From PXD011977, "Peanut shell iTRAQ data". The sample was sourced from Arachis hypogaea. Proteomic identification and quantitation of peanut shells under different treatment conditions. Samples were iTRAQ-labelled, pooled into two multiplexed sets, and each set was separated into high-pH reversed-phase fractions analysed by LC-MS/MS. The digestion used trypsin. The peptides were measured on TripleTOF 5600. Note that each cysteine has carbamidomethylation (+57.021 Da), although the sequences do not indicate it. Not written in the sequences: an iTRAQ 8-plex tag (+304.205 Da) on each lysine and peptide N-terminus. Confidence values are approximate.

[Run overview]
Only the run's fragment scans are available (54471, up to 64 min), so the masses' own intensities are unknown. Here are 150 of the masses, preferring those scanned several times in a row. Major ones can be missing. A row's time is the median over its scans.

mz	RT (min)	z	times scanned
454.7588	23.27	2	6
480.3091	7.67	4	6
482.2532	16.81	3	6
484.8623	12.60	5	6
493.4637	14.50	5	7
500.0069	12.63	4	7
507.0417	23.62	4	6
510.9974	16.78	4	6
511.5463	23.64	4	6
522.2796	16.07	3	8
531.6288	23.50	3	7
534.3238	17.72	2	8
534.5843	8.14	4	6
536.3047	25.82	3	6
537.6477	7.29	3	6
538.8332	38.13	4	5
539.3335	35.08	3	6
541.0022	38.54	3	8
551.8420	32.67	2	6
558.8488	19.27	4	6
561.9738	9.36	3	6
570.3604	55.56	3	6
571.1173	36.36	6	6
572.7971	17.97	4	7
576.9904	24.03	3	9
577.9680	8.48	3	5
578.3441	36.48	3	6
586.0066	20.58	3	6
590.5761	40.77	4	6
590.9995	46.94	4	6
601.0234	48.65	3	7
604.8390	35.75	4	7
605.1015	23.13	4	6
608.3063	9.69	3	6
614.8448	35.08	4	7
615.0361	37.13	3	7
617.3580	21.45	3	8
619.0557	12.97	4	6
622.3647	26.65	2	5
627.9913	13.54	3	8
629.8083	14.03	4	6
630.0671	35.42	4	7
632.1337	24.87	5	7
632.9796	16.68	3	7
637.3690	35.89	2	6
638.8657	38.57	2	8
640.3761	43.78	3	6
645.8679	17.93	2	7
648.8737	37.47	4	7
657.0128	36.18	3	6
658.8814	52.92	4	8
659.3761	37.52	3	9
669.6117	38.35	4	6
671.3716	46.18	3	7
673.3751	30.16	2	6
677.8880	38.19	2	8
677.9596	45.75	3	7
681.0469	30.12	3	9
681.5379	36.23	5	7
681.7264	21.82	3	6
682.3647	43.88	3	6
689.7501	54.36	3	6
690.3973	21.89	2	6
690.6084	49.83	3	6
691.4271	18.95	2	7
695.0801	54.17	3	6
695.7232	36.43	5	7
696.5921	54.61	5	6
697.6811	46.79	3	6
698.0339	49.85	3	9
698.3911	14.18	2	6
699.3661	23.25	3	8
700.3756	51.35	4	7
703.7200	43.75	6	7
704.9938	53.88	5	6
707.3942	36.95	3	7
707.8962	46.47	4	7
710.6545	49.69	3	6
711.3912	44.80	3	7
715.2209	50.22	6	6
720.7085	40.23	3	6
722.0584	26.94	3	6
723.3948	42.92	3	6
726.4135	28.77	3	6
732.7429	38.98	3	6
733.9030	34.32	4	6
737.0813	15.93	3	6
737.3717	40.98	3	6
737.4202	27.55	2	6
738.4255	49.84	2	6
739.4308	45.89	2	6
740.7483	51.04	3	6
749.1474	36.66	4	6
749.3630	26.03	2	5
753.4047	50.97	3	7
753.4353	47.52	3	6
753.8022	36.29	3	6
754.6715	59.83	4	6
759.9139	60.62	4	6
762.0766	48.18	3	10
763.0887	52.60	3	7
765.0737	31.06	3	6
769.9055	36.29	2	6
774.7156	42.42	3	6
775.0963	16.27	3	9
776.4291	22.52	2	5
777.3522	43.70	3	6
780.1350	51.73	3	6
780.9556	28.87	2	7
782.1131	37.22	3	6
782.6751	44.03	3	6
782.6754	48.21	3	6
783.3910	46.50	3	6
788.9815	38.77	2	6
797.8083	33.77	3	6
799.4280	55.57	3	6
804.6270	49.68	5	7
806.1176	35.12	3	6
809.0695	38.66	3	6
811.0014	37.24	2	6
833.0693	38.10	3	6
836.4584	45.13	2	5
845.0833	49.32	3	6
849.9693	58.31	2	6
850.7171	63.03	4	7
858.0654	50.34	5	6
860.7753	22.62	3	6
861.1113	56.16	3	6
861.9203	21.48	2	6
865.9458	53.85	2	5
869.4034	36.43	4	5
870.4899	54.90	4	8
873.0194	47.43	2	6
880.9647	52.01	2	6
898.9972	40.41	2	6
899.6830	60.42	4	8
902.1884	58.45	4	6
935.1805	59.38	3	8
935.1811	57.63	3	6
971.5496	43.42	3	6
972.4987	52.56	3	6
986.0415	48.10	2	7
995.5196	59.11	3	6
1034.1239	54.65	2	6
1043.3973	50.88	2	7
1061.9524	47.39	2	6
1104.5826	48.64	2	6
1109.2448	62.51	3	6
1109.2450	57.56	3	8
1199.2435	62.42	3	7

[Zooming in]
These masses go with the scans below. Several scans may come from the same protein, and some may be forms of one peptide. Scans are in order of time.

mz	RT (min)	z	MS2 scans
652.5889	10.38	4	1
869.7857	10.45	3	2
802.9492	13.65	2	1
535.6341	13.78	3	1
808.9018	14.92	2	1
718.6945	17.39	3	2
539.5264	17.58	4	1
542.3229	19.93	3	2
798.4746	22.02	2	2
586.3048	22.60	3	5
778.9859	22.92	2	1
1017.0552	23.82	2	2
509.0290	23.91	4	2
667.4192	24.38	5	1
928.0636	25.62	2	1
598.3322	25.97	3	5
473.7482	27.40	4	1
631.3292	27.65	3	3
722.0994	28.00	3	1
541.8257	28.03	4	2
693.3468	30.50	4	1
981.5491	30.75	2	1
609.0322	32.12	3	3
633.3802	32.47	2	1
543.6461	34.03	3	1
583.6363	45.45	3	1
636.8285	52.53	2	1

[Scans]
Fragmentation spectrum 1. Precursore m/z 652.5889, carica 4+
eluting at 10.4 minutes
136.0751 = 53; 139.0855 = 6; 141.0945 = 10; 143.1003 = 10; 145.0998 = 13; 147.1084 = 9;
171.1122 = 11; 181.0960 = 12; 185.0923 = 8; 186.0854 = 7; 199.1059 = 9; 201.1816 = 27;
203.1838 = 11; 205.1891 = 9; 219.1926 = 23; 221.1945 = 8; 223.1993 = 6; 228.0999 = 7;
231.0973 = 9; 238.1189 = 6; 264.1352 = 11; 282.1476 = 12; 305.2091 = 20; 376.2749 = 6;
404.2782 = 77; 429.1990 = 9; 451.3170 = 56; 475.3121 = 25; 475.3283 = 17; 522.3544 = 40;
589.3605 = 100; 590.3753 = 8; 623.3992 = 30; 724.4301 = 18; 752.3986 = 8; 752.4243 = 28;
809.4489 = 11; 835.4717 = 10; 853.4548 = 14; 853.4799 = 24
Top hit: VANYTPTTEADSGTSGQTAK
Probability correct: 90%
Source protein: Nucleoporin autopeptidase (Ahy_B05g075683, A0A444Z1T3)
Fragment annotation:
* 136.0751 = imm. Y
* 171.1122 = int TP-CO
* 181.0960 = int TP-H2O
* 186.0854 = int AN
* 199.1059 = int TP
* 231.0973 = int TE
* 404.2782 = b1
* 429.1990 = int PTTE
* 451.3170 = y1
* 475.3121 = b2
* 522.3544 = y2
* 589.3605 = b3
* 623.3992 = y3
* 724.4301 = a4
* 752.4243 = b4
* 835.4717 = b5-H2O
* 853.4799 = b5

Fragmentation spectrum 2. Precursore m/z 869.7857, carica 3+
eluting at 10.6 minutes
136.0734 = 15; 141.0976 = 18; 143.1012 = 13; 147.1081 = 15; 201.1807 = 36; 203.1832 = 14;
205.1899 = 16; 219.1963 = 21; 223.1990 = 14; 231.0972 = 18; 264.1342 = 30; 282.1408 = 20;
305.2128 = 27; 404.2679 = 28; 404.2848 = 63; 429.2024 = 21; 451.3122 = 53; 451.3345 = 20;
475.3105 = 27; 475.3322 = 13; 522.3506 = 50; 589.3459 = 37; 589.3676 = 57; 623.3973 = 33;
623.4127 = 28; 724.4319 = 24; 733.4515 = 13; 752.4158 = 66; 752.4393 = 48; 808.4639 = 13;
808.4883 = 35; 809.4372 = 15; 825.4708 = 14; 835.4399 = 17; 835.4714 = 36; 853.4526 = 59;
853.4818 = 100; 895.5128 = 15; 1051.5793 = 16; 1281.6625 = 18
The same neutral mass as scan 1, at another charge and at about the same time. The peaks in common include that scan's b1, b2, b3, b4, b5, y1, y2 and y3.
Top hit: VANYTPTTEADSGTSGQTAK
Probability correct: 99%
Source protein: Nucleoporin autopeptidase (Ahy_B05g075683, A0A444Z1T3)
Fragment annotation:
* 136.0734 = imm. Y
* 231.0972 = int TE
* 305.2128 = intact tag
* 404.2848 = b1
* 451.3122 = y1
* 475.3105 = b2
* 522.3506 = y2
* 589.3676 = b3
* 623.3973 = y3
* 724.4319 = a4
* 733.4515 = y4-H2O
* 752.4158 = b4
* 808.4883 = y5
* 825.4708 = a5
* 835.4714 = b5-H2O
* 853.4818 = b5
* 895.5128 = y6
* 1051.5793 = b7
* 1281.6625 = b9

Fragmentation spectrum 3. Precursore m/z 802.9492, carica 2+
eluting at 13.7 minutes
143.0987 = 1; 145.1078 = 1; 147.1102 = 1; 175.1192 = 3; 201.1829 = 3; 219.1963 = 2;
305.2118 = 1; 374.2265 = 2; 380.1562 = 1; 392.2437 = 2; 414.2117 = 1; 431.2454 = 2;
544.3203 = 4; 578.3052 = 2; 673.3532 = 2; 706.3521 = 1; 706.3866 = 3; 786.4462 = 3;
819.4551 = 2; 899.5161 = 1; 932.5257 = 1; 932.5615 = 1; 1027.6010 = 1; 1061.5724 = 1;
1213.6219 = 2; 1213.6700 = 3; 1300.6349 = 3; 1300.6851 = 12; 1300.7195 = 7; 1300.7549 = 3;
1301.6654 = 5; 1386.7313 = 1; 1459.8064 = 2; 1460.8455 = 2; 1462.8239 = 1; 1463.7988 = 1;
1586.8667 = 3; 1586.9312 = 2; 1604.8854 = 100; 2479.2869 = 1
Top hit: SGEQIIEIQQR
Probability correct: 90%
Source protein: L-arabinokinase (Ahy_B06g085414, A0A444YUF6)
Fragment annotation:
* 175.1192 = y1
* 305.2118 = intact tag
* 392.2437 = b1
* 414.2117 = y3-NH3
* 544.3203 = y4
* 578.3052 = b3
* 673.3532 = y5
* 786.4462 = y6
* 819.4551 = b5
* 899.5161 = y7
* 932.5257 = b6
* 1027.6010 = y8
* 1061.5724 = b7
* 1213.6700 = y10
* 1604.8854 = precursor

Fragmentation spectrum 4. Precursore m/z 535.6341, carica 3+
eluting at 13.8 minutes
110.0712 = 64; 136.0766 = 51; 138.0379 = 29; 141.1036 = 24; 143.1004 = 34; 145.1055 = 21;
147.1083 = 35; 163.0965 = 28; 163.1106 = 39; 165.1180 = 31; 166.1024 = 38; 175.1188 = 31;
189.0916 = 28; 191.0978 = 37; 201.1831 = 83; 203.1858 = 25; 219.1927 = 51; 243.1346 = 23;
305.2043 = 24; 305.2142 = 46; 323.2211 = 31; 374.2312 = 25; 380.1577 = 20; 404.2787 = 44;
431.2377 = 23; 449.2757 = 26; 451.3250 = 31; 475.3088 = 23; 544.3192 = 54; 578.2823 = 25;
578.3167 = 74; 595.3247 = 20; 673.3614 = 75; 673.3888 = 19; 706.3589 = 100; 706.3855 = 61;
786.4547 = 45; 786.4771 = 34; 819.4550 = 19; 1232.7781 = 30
The same neutral mass as scan 3, in a different charge state and at about the same time. Shared peaks include scan 3's b3, b5, y1, y4, y5 and y6.
Top hit: SGEQIIEIQQR
Probability correct: 99%
Source protein: L-arabinokinase (Ahy_B06g085414, A0A444YUF6)
Fragment annotation:
* 175.1188 = y1
* 305.2142 = intact tag
* 431.2377 = y3
* 544.3192 = y4
* 578.3167 = b3
* 673.3614 = y5
* 706.3589 = b4
* 786.4547 = y6
* 819.4550 = b5

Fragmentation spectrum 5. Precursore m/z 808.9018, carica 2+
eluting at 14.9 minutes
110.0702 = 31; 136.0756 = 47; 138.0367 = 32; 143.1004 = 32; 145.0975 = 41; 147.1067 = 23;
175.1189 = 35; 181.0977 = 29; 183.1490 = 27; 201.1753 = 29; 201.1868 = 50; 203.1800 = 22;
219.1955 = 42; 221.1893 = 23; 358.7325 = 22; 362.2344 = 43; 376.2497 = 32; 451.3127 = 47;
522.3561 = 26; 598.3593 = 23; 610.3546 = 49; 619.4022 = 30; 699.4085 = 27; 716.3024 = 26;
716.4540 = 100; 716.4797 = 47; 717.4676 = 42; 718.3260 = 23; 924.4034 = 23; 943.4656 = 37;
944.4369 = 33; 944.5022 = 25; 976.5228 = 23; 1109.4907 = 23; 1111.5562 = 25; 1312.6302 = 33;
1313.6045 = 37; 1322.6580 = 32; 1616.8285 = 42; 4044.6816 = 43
Top hit: SDTAMTGEMTLR
Probability correct: 60%
Source protein: Lon protease homolog 2, peroxisomal (Ahy_Scaffold1g107045, A0A444WUH2), if the peptide is right
Fragment annotation:
* 175.1189 = y1

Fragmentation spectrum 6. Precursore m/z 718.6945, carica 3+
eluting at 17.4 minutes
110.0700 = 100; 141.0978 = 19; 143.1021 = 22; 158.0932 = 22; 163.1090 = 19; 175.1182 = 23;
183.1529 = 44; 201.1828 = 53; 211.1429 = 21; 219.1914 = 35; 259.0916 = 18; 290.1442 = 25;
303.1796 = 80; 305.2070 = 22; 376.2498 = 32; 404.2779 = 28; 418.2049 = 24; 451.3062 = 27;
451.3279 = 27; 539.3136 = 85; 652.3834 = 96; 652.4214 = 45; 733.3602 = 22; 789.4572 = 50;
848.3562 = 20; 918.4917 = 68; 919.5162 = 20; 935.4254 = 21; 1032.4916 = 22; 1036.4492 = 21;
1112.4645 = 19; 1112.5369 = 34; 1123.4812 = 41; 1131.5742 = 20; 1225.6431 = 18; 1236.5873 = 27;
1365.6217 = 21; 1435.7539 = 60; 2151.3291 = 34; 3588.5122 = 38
Top hit: AYIHELSTSDISDDQR
Probability correct: 99%
Source protein: Selenoprotein O (Ahy_B09g099457, A0A444XUR1)
Fragment annotation:
* 110.0700 = imm. H
* 158.0932 = y1-NH3
* 175.1182 = y1
* 303.1796 = y2
* 376.2498 = b1
* 418.2049 = y3
* 539.3136 = b2
* 733.3602 = y6
* 789.4572 = b4
* 918.4917 = b5
* 1036.4492 = y9
* 1123.4812 = y10
* 1236.5873 = y11
* 1365.6217 = y12

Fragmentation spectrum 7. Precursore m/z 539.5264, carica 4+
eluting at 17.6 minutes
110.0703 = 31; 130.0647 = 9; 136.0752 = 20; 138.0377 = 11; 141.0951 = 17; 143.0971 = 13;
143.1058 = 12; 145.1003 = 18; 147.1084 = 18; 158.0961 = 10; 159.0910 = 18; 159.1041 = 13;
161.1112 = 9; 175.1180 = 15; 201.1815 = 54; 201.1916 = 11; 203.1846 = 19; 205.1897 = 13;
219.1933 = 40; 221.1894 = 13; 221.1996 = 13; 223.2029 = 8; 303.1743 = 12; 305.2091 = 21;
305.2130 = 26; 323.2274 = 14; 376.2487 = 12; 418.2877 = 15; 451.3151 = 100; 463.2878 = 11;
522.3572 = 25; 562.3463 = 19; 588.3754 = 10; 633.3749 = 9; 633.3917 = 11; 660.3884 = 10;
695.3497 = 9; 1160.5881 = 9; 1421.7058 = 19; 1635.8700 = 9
Top hit: AYIHELSTSDISDDQR picked at isotope +1
Probability correct: 30%
Other possibilities: GSIVFQQGRPCSCQAR, 10%
More than one sequence is compatible with the scan.
Source protein: Selenoprotein O (Ahy_B09g099457, A0A444XUR1), if the peptide is right
Fragment annotation (best match):
* 110.0703 = imm. H
* 136.0752 = imm. Y
* 175.1180 = y1
* 303.1743 = y2
* 305.2130 = intact tag
* 376.2487 = b1
* 1421.7058 = b10

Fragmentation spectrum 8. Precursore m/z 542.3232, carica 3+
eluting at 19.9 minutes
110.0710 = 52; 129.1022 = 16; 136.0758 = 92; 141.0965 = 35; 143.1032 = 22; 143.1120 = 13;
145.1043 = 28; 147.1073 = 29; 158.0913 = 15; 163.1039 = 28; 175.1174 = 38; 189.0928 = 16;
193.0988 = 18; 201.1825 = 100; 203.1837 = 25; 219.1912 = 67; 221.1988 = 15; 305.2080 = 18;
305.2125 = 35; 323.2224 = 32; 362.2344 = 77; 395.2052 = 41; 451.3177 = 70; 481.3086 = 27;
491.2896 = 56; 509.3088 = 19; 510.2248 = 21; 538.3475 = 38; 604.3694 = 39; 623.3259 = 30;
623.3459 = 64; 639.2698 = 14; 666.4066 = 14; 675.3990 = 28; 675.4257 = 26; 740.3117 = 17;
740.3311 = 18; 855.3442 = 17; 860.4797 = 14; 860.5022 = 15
Top hit: WLAANVQSK
Probability correct: 99%
Source protein: CBM20 domain-containing protein (Ahy_B09g099418, A0A444XTP1)
Fragment annotation:
* 305.2125 = intact tag
* 451.3177 = y1
* 491.2896 = b1
* 538.3475 = y2
* 604.3694 = b2
* 666.4066 = y3
* 860.5022 = b5

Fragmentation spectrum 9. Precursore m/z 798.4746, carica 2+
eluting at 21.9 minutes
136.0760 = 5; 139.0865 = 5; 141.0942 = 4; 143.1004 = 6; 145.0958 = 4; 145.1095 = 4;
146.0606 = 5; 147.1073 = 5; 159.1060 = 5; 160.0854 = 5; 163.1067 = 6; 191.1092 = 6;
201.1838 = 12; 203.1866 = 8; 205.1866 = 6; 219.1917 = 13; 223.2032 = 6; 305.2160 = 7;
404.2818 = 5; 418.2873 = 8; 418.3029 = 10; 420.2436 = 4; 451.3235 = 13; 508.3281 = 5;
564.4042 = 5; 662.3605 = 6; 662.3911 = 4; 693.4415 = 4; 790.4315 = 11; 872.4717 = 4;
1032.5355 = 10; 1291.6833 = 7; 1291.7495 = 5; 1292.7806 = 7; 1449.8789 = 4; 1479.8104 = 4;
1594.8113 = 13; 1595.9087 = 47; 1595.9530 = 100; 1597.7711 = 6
Top hit: LEDQLELK
Probability correct: 99%
Source protein: ATP synthase 24 kDa subunit, mitochondrial (Ahy_B03g063526, A0A444ZXJ8)
Fragment annotation:
* 305.2160 = intact tag
* 418.3029 = b1
* 451.3235 = y1
* 564.4042 = y2
* 662.3605 = b3
* 693.4415 = y3
* 790.4315 = b4
* 1032.5355 = b6
* 1595.9530 = precursor

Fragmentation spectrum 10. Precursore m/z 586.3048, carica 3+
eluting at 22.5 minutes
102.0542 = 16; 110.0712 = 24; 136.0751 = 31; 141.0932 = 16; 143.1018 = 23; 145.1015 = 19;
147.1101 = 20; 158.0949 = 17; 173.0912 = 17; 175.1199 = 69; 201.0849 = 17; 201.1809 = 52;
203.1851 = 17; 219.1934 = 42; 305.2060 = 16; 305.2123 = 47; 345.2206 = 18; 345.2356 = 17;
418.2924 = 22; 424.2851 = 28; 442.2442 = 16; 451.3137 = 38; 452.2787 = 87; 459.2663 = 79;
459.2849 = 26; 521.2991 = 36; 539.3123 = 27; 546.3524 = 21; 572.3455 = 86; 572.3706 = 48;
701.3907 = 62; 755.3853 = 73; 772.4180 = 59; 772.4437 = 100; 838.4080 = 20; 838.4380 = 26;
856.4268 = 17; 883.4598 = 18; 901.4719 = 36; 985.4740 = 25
Top hit: FSTDTEAELNAVR
Probability correct: 99%
Source protein: a variant or close relative of Formate--tetrahydrofolate ligase (Ahy_A09g041768, A0A445BDW2)
Fragment annotation:
* 102.0542 = imm. E
* 158.0949 = y1-NH3
* 173.0912 = int EA-CO
* 175.1199 = y1
* 201.0849 = int EA
* 305.2123 = intact tag
* 345.2206 = y3
* 424.2851 = a1
* 442.2442 = y4-NH3
* 452.2787 = b1
* 459.2663 = y4
* 521.2991 = b2-H2O
* 539.3123 = b2
* 572.3455 = y5
* 701.3907 = y6
* 755.3853 = b4
* 856.4268 = b5
* 883.4598 = y8-H2O
* 901.4719 = y8
* 985.4740 = b6

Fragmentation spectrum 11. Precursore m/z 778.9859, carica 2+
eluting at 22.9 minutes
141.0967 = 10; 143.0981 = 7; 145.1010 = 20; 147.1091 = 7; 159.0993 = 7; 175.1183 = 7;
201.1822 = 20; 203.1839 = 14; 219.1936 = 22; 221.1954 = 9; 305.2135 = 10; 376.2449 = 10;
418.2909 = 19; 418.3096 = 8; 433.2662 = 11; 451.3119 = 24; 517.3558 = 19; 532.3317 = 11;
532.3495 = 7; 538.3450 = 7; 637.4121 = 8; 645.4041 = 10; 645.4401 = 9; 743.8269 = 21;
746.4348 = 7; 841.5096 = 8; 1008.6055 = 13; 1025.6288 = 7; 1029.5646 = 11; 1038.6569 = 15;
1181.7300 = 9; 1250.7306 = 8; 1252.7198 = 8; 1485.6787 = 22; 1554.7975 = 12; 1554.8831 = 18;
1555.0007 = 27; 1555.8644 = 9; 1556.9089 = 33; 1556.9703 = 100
Top hit: AGVIFQVSK
Probability correct: 99%
Source protein: CBM20 domain-containing protein (Ahy_B09g099418, A0A444XTP1)
Fragment annotation:
* 376.2449 = b1
* 433.2662 = b2
* 451.3119 = y1
* 532.3317 = b3
* 538.3450 = y2
* 637.4121 = y3
* 1008.6055 = y6-NH3
* 1025.6288 = y6

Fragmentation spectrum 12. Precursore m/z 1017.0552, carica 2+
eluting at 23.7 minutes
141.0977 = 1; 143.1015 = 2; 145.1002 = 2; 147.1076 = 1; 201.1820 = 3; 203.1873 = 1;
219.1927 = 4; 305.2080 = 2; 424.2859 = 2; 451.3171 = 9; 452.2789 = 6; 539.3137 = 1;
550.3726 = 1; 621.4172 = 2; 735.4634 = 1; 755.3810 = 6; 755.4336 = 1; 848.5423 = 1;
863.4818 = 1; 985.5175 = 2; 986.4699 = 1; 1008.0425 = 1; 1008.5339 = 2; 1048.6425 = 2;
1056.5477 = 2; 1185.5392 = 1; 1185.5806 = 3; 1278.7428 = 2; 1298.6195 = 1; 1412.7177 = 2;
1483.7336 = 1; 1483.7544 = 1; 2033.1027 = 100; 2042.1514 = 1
Top hit: FSTDTEAELNAVK
Probability correct: 99%
Source protein: Formate--tetrahydrofolate ligase (Ahy_A09g041768, A0A445BDW2)
Fragment annotation:
* 424.2859 = a1
* 451.3171 = y1
* 452.2789 = b1
* 539.3137 = b2
* 621.4172 = y3
* 735.4634 = y4
* 755.3810 = b4
* 848.5423 = y5
* 1008.0425 = precursor-H2O(2+)
* 1008.5339 = precursor-NH3(2+)
* 1048.6425 = y7
* 1185.5392 = b8
* 1278.7428 = y9
* 1298.6195 = b9
* 1483.7336 = b11
* 2033.1027 = precursor

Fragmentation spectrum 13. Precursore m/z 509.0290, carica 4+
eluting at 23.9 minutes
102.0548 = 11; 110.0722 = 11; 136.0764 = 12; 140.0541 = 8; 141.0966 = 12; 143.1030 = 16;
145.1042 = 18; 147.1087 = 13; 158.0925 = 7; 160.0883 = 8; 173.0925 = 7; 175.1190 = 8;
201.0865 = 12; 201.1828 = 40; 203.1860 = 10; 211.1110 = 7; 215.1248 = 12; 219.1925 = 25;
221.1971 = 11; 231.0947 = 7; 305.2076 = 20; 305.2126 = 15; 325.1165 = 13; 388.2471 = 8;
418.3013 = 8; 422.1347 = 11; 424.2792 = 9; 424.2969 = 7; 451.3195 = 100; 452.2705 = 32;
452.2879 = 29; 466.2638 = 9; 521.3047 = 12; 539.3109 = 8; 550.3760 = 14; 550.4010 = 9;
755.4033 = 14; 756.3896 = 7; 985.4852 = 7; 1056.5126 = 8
Same neutral mass as scan 12, at another charge and at about the same time. Recurring here: scan 12's b1, b2 and y1.
Top hit: FSTDTEAELNAVK
Probability correct: 99%
Source protein: Formate--tetrahydrofolate ligase (Ahy_A09g041768, A0A445BDW2)
Fragment annotation:
* 102.0548 = imm. E
* 305.2126 = intact tag
* 424.2792 = a1
* 451.3195 = y1
* 452.2879 = b1
* 521.3047 = b2-H2O
* 539.3109 = b2
* 550.3760 = y2
* 985.4852 = b6
* 1056.5126 = b7

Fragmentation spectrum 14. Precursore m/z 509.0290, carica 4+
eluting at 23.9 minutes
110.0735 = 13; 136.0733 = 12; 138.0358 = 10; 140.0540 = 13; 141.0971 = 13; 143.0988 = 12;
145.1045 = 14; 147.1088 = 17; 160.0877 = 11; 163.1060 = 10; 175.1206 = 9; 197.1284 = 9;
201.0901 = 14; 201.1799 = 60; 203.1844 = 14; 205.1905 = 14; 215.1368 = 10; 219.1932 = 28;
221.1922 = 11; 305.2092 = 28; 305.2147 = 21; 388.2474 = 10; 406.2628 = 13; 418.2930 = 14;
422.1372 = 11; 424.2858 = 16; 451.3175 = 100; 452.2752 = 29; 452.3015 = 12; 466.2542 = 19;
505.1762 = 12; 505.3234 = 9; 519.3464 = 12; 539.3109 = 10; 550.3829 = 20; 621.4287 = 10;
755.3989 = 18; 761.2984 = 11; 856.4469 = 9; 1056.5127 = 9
The same precursor as scan 13 and at about the same time. Recurring here: that scan's b2, b7, y1 and y2.
Top hit: FSTDTEAELNAVK
Probability correct: 99%
Source protein: Formate--tetrahydrofolate ligase (Ahy_A09g041768, A0A445BDW2)
Fragment annotation:
* 305.2147 = intact tag
* 424.2858 = a1
* 451.3175 = y1
* 452.2752 = b1
* 539.3109 = b2
* 550.3829 = y2
* 621.4287 = y3
* 755.3989 = b4
* 856.4469 = b5
* 1056.5127 = b7

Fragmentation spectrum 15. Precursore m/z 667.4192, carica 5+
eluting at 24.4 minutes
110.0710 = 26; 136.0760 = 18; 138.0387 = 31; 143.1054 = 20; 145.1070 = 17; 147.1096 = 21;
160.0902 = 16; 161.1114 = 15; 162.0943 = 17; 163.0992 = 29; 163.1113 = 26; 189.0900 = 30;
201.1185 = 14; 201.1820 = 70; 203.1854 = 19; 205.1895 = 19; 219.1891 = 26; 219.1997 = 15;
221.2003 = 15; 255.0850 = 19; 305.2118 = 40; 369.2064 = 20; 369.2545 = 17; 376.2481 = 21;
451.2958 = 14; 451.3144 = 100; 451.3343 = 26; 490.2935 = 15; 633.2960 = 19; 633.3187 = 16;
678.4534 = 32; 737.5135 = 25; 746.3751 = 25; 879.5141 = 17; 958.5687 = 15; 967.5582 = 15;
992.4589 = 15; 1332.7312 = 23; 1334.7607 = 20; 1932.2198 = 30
Top hit: KPPVGQGLNKPAEVTLLNIK
Probability correct: 35%
Source protein: Nucleoporin autopeptidase (Ahy_B05g075683, A0A444Z1T3), if the peptide is right
Fragment annotation:
* 305.2118 = intact tag
* 369.2545 = b1(2+)
* 451.3144 = y1
* 678.4534 = y3
* 737.5135 = b1
* 1932.2198 = b10

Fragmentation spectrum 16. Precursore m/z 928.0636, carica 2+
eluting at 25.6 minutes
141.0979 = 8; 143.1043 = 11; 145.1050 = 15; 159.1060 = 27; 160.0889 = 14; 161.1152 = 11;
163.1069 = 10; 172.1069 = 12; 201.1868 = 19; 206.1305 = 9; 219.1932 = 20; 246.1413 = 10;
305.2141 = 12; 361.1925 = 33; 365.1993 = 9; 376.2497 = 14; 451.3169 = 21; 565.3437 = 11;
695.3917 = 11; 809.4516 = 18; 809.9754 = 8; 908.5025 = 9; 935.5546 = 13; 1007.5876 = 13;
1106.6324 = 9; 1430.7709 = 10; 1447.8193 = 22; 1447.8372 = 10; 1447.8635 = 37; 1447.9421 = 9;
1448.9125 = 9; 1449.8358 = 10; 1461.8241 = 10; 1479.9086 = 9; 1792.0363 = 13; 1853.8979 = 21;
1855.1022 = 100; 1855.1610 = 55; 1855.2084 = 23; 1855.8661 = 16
Top hit: AYGVNVVVAINK
Probability correct: 90%
Source protein: Formate--tetrahydrofolate ligase (Ahy_A09g041768, A0A445BDW2)
Fragment annotation:
* 305.2141 = intact tag
* 376.2497 = b1
* 451.3169 = y1
* 695.3917 = b4
* 809.4516 = b5
* 908.5025 = b6
* 1007.5876 = b7
* 1106.6324 = b8
* 1479.9086 = y11

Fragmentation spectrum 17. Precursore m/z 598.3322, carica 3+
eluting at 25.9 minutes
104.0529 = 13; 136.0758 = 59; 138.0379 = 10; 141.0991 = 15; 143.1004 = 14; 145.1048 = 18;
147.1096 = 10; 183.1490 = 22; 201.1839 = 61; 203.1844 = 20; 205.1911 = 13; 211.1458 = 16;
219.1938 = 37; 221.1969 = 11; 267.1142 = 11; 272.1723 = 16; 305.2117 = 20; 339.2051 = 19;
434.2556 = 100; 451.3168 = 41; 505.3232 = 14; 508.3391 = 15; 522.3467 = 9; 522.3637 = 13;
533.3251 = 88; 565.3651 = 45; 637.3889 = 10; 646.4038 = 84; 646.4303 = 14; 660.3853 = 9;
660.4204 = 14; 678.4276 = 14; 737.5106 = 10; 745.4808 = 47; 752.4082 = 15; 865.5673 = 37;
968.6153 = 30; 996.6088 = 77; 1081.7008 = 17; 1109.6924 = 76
Top hit: EVIVYMDDAK picked at isotope +2
Probability correct: 99%
Source protein: Nucleoporin autopeptidase (Ahy_B05g075683, A0A444Z1T3)
Fragment annotation:
* 104.0529 = imm. M
* 136.0758 = imm. Y
* 305.2117 = intact tag
* 434.2556 = b1
* 451.3168 = y1
* 505.3232 = a2
* 522.3637 = y2
* 533.3251 = b2
* 637.3889 = y3
* 646.4038 = b3
* 745.4808 = b4
* 752.4082 = y4

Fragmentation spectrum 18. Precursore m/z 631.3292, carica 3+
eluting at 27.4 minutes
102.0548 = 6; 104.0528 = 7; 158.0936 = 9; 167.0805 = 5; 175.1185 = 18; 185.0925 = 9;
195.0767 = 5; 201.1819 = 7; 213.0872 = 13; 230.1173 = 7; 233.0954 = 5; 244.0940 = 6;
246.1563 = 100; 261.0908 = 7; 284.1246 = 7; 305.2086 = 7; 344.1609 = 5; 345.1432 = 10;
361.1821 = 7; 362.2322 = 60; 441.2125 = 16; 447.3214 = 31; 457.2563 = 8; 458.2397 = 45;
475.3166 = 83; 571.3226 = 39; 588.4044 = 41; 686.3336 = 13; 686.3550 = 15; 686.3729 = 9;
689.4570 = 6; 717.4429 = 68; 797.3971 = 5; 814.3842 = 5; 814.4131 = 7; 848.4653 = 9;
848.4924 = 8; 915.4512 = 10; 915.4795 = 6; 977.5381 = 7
Top hit: GIIEMETQDIPDAR
Probability correct: 99%
Source protein: ATP synthase 24 kDa subunit, mitochondrial (Ahy_B03g063526, A0A444ZXJ8)
Fragment annotation:
* 102.0548 = imm. E
* 104.0528 = imm. M
* 158.0936 = y1-NH3
* 175.1185 = y1
* 185.0925 = int PD-CO
* 213.0872 = int PD
* 233.0954 = int EM-CO
* 244.0940 = int QD
* 246.1563 = y2
* 261.0908 = int EM
* 284.1246 = int PDA
* 344.1609 = y3-NH3
* 345.1432 = int TQD
* 361.1821 = y3
* 362.2322 = b1
* 441.2125 = y4-NH3
* 447.3214 = a2
* 458.2397 = y4
* 475.3166 = b2
* 571.3226 = y5
* 588.4044 = b3
* 686.3550 = y6
* 717.4429 = b4
* 814.4131 = y7
* 848.4924 = b5
* 915.4512 = y8
* 977.5381 = b6

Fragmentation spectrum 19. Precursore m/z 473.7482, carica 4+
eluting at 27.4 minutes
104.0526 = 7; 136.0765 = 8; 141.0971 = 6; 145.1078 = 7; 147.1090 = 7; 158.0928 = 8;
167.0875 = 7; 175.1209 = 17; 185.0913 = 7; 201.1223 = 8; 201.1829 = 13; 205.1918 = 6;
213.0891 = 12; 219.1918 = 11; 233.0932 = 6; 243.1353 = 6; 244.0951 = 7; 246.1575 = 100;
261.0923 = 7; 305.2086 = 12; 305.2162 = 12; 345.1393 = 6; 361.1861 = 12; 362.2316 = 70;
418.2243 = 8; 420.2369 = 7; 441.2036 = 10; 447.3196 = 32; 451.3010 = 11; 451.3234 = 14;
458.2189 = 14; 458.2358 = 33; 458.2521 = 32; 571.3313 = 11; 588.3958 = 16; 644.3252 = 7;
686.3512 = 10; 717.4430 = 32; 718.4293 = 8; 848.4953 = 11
Same neutral mass as scan 18, at another charge and at about the same time. Recurring here: that scan's b4, b5, y1, y2, y3, y4, y5 and y6.
Top hit: GIIEMETQDIPDAR
Probability correct: 99%
Source protein: ATP synthase 24 kDa subunit, mitochondrial (Ahy_B03g063526, A0A444ZXJ8)
Fragment annotation:
* 104.0526 = imm. M
* 158.0928 = y1-NH3
* 175.1209 = y1
* 185.0913 = int PD-CO
* 213.0891 = int PD
* 243.1353 = int IE
* 244.0951 = int QD
* 246.1575 = y2
* 261.0923 = int EM
* 305.2162 = intact tag
* 361.1861 = y3
* 362.2316 = b1
* 441.2036 = y4-NH3
* 447.3196 = a2
* 458.2358 = y4
* 571.3313 = y5
* 588.3958 = b3
* 686.3512 = y6
* 717.4430 = b4
* 848.4953 = b5

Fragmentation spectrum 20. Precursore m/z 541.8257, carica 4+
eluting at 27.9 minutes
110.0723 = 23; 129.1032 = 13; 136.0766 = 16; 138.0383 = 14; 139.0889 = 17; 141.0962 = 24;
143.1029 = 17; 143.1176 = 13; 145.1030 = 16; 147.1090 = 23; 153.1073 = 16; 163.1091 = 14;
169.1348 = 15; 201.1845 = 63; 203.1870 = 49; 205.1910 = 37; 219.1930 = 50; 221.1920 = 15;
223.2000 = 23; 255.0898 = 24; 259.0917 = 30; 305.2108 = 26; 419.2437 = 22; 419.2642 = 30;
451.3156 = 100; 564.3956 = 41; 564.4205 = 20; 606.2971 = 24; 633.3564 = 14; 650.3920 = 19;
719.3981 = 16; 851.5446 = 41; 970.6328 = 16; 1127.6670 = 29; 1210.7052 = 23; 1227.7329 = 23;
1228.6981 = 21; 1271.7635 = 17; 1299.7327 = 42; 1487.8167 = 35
Top hit: NKFETAMGILK
Probability correct: 99%
Source protein: ATP synthase 24 kDa subunit, mitochondrial (Ahy_B03g063526, A0A444ZXJ8)
Fragment annotation:
* 305.2108 = intact tag
* 419.2437 = b1
* 451.3156 = y1
* 564.3956 = y2
* 650.3920 = b6(2+)
* 851.5446 = b2
* 970.6328 = a3
* 1127.6670 = b4
* 1210.7052 = b5-H2O
* 1228.6981 = b5
* 1299.7327 = b6
* 1487.8167 = b8

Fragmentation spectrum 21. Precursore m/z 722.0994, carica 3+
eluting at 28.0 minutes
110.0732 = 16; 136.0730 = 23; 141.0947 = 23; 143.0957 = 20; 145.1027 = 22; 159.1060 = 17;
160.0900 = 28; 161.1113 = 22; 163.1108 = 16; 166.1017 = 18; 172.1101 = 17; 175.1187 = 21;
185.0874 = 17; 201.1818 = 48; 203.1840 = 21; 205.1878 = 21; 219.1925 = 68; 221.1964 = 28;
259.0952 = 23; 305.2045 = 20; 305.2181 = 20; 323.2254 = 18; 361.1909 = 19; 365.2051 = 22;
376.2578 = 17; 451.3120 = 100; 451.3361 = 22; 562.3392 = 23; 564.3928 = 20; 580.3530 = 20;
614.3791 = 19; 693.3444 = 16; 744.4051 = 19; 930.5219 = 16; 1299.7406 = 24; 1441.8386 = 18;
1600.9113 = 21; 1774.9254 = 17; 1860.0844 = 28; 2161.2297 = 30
The same neutral mass as scan 20, in a different charge state and at about the same time. Shared peaks include that scan's b6, y1 and y2.
Top hit: NKFETAMGILK
Probability correct: 90%
Source protein: ATP synthase 24 kDa subunit, mitochondrial (Ahy_B03g063526, A0A444ZXJ8)
Fragment annotation:
* 451.3120 = y1
* 564.3928 = y2
* 744.4051 = b8(2+)
* 1299.7406 = b6
* 1600.9113 = b9

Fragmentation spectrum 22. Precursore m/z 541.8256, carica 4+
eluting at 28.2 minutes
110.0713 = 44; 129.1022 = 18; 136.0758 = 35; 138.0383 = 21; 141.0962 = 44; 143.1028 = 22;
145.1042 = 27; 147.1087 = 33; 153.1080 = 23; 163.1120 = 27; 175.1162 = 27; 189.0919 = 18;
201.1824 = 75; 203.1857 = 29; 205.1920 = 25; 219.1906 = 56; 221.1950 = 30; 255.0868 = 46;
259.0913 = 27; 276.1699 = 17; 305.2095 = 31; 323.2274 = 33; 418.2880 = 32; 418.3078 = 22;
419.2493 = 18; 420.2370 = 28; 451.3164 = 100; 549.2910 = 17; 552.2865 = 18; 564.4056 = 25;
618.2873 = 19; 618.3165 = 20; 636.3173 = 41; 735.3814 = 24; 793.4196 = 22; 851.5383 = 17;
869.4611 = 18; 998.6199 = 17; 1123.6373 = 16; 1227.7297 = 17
Same precursor as scan 20 and at about the same time. Recurring here: scan 20's b1, y1 and y2.
Top hit: NKFETAMGILK
Probability correct: 90%
Source protein: ATP synthase 24 kDa subunit, mitochondrial (Ahy_B03g063526, A0A444ZXJ8)
Fragment annotation:
* 419.2493 = b1
* 451.3164 = y1
* 564.4056 = y2
* 998.6199 = b3

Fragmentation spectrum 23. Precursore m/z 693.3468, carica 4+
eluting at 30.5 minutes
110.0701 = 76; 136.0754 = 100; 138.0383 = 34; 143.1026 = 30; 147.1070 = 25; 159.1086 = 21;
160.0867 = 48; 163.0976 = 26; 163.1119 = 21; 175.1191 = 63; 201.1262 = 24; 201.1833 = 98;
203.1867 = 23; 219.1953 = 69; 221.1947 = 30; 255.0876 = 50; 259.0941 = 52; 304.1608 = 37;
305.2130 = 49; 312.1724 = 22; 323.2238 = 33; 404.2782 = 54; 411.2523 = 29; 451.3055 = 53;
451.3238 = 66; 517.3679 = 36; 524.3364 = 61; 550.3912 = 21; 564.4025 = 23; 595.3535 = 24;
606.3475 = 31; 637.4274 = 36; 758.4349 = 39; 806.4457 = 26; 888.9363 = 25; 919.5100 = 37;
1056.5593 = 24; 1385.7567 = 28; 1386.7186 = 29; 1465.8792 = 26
Top hit: SEDLGLHVFDEDDNDQILVHR
Probability correct: 85%
Source protein: Uncharacterized protein (Ahy_B01g055543, A0A445AWI1)
Fragment annotation:
* 110.0701 = imm. H
* 175.1191 = y1
* 305.2130 = intact tag
* 312.1724 = y2
* 411.2523 = y3
* 524.3364 = y4
* 919.5100 = b6
* 1056.5593 = b7

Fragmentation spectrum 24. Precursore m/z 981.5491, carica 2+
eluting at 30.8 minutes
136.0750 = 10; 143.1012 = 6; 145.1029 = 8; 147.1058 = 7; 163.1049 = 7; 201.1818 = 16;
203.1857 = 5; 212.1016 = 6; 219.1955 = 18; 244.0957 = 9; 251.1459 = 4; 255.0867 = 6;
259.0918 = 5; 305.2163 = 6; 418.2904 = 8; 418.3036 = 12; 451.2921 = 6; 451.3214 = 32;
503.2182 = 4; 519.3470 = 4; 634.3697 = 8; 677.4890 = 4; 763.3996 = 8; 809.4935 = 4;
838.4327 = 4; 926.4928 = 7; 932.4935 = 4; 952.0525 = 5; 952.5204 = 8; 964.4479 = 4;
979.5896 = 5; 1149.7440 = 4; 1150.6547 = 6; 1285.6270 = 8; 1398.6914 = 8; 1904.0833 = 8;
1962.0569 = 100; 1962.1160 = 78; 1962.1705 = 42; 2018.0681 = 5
Top hit: LTDEYTEELLK
Probability correct: 99%
Source protein: CBM20 domain-containing protein (Ahy_B09g099418, A0A444XTP1)
Fragment annotation:
* 136.0750 = imm. Y
* 305.2163 = intact tag
* 418.2904 = b1
* 451.3214 = y1
* 519.3470 = b2
* 634.3697 = b3
* 677.4890 = y3
* 763.3996 = b4
* 926.4928 = b5
* 1285.6270 = b8
* 1398.6914 = b9

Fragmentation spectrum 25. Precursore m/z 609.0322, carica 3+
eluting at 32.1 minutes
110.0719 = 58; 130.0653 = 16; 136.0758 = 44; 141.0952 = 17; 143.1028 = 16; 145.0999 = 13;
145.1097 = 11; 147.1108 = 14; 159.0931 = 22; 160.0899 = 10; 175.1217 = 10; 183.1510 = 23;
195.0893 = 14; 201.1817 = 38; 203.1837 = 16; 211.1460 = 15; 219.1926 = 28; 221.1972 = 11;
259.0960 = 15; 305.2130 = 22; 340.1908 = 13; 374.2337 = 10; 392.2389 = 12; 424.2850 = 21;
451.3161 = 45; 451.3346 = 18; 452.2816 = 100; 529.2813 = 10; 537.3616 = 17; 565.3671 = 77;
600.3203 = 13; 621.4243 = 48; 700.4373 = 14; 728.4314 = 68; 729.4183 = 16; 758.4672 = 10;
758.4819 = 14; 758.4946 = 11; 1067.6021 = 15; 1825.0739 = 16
Top hit: FLYPLEHGIK
Probability correct: 99%
Source protein: Formate--tetrahydrofolate ligase (Ahy_A09g041768, A0A445BDW2)
Fragment annotation:
* 110.0719 = imm. H
* 136.0758 = imm. Y
* 183.1510 = int PL-CO
* 195.0893 = int HG
* 211.1460 = int PL
* 305.2130 = intact tag
* 424.2850 = a1
* 451.3161 = y1
* 452.2816 = b1
* 537.3616 = a2
* 565.3671 = b2
* 621.4243 = y3
* 700.4373 = a3
* 728.4314 = b3
* 758.4819 = y4
* 1067.6021 = b6
* 1825.0739 = precursor

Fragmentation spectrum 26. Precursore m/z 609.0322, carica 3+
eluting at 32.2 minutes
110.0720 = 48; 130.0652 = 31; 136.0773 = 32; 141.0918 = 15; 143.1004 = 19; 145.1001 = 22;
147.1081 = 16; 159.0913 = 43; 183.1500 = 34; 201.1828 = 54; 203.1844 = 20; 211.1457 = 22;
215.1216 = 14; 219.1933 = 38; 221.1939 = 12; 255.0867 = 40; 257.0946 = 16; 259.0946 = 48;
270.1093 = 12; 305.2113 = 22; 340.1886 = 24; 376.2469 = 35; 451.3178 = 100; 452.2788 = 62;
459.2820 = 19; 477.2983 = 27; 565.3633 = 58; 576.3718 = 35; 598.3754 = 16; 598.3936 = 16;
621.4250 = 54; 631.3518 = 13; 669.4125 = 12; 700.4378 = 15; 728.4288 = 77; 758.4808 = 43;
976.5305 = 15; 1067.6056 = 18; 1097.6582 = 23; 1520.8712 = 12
Same precursor as scan 25 and at about the same time. Shared peaks include scan 25's b1, b2, b3, b6, y1, y3 and y4.
Top hit: FLYPLEHGIK
Probability correct: 99%
Source protein: Formate--tetrahydrofolate ligase (Ahy_A09g041768, A0A445BDW2)
Fragment annotation:
* 110.0720 = imm. H
* 136.0773 = imm. Y
* 183.1500 = int PL-CO
* 211.1457 = int PL
* 305.2113 = intact tag
* 340.1886 = int PLE
* 451.3178 = y1
* 452.2788 = b1
* 565.3633 = b2
* 621.4250 = y3
* 631.3518 = b8(2+)
* 700.4378 = a3
* 728.4288 = b3
* 758.4808 = y4
* 1067.6056 = b6
* 1097.6582 = y7

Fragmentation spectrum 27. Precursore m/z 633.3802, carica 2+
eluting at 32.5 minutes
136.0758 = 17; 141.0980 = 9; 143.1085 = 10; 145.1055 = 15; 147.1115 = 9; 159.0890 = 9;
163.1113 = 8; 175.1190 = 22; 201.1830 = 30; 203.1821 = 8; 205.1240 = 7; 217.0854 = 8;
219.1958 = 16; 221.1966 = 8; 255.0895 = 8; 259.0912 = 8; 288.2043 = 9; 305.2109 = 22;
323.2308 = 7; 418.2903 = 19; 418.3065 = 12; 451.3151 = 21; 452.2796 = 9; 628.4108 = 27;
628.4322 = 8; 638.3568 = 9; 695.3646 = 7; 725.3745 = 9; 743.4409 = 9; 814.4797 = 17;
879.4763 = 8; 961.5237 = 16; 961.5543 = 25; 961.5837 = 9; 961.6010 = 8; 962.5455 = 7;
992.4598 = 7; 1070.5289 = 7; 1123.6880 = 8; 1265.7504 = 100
Top hit: FADGLAVLR
Probability correct: 99%
Source protein: Selenoprotein O (Ahy_B09g099457, A0A444XUR1)
Fragment annotation:
* 175.1190 = y1
* 288.2043 = y2
* 305.2109 = intact tag
* 452.2796 = b1
* 628.4108 = y6
* 638.3568 = b3
* 695.3646 = b4
* 743.4409 = y7
* 814.4797 = y8
* 879.4763 = b6
* 1265.7504 = precursor

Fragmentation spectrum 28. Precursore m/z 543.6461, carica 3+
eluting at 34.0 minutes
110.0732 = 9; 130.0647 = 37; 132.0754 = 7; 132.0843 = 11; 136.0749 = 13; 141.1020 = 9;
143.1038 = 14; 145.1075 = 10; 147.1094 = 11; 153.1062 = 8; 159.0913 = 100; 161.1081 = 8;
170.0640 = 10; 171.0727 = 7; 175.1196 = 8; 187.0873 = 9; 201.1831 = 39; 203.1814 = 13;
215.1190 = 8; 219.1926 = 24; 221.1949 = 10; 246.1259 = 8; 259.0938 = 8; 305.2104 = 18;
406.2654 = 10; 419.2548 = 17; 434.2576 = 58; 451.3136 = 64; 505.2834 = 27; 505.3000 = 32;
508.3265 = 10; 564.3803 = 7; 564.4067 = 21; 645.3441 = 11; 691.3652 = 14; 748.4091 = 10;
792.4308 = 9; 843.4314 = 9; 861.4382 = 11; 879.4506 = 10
Top hit: EAWTSWLK
Probability correct: 99%
Source protein: Selenoprotein O (Ahy_B09g099457, A0A444XUR1)
Fragment annotation:
* 159.0913 = imm. W
* 406.2654 = a1
* 419.2548 = y4(2+)
* 434.2576 = b1
* 451.3136 = y1
* 505.3000 = b2
* 564.4067 = y2
* 691.3652 = b3
* 792.4308 = b4
* 861.4382 = b5-H2O
* 879.4506 = b5

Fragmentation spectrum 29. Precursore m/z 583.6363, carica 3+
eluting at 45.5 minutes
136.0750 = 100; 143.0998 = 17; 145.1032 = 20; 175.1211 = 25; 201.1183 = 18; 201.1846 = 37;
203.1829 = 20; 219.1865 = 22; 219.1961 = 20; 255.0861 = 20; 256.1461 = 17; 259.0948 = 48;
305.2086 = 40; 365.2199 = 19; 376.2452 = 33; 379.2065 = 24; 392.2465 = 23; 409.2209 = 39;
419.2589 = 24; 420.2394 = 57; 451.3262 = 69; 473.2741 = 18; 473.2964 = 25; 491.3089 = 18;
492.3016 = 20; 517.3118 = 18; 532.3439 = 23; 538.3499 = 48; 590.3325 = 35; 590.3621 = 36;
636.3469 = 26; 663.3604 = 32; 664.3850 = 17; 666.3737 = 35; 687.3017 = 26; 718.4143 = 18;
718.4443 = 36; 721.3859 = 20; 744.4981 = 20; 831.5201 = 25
Top hit: DVFLPWYN(deam)AYR
Probability correct: 95%
Source protein: isoleucine--tRNA ligase (Ahy_A05g024756, A0A445D7A9)
Fragment annotation:
* 136.0750 = imm. Y
* 175.1211 = y1
* 392.2465 = a1
* 409.2209 = y3
* 420.2394 = b1
* 491.3089 = a2
* 666.3737 = b3
* 687.3017 = y5

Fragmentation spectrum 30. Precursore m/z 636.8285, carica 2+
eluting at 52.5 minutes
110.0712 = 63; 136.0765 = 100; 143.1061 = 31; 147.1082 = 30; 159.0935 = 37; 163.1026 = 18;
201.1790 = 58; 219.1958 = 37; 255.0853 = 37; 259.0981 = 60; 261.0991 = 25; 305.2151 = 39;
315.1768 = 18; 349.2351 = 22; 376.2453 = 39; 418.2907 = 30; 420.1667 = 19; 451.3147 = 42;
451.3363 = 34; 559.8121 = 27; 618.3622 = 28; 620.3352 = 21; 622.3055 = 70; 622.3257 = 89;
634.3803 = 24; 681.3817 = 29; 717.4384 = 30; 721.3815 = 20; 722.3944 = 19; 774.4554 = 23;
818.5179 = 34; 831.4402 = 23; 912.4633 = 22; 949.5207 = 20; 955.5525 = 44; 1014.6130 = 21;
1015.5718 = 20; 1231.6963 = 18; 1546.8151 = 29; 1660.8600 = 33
Top hit: unidentified
Part of the spectrum fits: ALEVTHYLEGENYVFWGGR [z=4] - y5 622.3055, y6 721.3815, b6 955.5525, b8 1231.6963, b11 1546.8151

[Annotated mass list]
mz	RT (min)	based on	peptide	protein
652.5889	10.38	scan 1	VANYTPTTEADSGTSGQTAK	Nucleoporin autopeptidase (A0A444Z1T3)
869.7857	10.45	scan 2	VANYTPTTEADSGTSGQTAK	Nucleoporin autopeptidase (A0A444Z1T3)
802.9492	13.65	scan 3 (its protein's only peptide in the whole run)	SGEQIIEIQQR	L-arabinokinase (A0A444YUF6) (rests on one peptide)
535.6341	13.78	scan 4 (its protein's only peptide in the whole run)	SGEQIIEIQQR	L-arabinokinase (A0A444YUF6) (rests on one peptide)
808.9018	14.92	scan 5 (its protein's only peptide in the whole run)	SDTAMTGEMTLR (uncertain)	Lon protease homolog 2, peroxisomal (A0A444WUH2), if the peptide is right (rests on one peptide)
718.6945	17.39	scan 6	AYIHELSTSDISDDQR	Selenoprotein O (A0A444XUR1)
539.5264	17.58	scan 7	AYIHELSTSDISDDQR picked at isotope +1 (only a guess)	Selenoprotein O (A0A444XUR1), if the peptide is right
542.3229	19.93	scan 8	WLAANVQSK	CBM20 domain-containing protein (A0A444XTP1)
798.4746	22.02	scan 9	LEDQLELK	ATP synthase 24 kDa subunit, mitochondrial (A0A444ZXJ8)
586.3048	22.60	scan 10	FSTDTEAELNAVR	a variant or close relative of Formate--tetrahydrofolate ligase (A0A445BDW2)
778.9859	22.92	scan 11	AGVIFQVSK	CBM20 domain-containing protein (A0A444XTP1)
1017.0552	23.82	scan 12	FSTDTEAELNAVK	Formate--tetrahydrofolate ligase (A0A445BDW2)
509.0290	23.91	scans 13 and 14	FSTDTEAELNAVK	Formate--tetrahydrofolate ligase (A0A445BDW2)
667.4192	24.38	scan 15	KPPVGQGLNKPAEVTLLNIK (only a guess)	Nucleoporin autopeptidase (A0A444Z1T3), if the peptide is right
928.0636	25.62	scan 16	AYGVNVVVAINK	Formate--tetrahydrofolate ligase (A0A445BDW2)
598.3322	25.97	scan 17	EVIVYMDDAK picked at isotope +2	Nucleoporin autopeptidase (A0A444Z1T3)
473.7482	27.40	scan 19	GIIEMETQDIPDAR	ATP synthase 24 kDa subunit, mitochondrial (A0A444ZXJ8)
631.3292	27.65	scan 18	GIIEMETQDIPDAR	ATP synthase 24 kDa subunit, mitochondrial (A0A444ZXJ8)
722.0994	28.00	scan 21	NKFETAMGILK	ATP synthase 24 kDa subunit, mitochondrial (A0A444ZXJ8)
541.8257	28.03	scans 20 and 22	NKFETAMGILK	ATP synthase 24 kDa subunit, mitochondrial (A0A444ZXJ8)
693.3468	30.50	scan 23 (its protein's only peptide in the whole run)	SEDLGLHVFDEDDNDQILVHR	Uncharacterized protein (A0A445AWI1) (rests on one peptide)
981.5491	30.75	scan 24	LTDEYTEELLK	CBM20 domain-containing protein (A0A444XTP1)
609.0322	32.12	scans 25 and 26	FLYPLEHGIK	Formate--tetrahydrofolate ligase (A0A445BDW2)
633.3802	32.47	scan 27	FADGLAVLR	Selenoprotein O (A0A444XUR1)
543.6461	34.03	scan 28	EAWTSWLK	Selenoprotein O (A0A444XUR1)
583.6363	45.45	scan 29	DVFLPWYN(deam)AYR	isoleucine--tRNA ligase (A0A445D7A9)
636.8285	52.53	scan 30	unknown	-

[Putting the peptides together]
- Scans 1, 2 and 17: 2 peptides of Nucleoporin autopeptidase (Ahy_B05g075683, A0A444Z1T3). These scans cover residues 448-467 and 1061-1070 of its 1156 residues. Scan 15 may belong here too.
- Scans 6, 27 and 28: 3 peptides of Selenoprotein O (Ahy_B09g099457, A0A444XUR1). These scans cover residues 217-225 and 528-551 of its 624 residues. Scan 7 may belong here too.
- Scans 8, 11 and 24: 3 peptides of CBM20 domain-containing protein (Ahy_B09g099418, A0A444XTP1). These scans cover residues 565-573, 644-654 and 684-692 of its 1222 residues.
- Scans 9, 18, 19, 20, 21 and 22: 3 peptides of ATP synthase 24 kDa subunit, mitochondrial (Ahy_B03g063526, A0A444ZXJ8). These scans cover residues 57-67, 106-119 and 191-198 of its 241 residues.
- Scans 10, 12, 13, 14, 16, 25 and 26: 4 peptides of Formate--tetrahydrofolate ligase (Ahy_A09g041768, A0A445BDW2) or of its close relatives.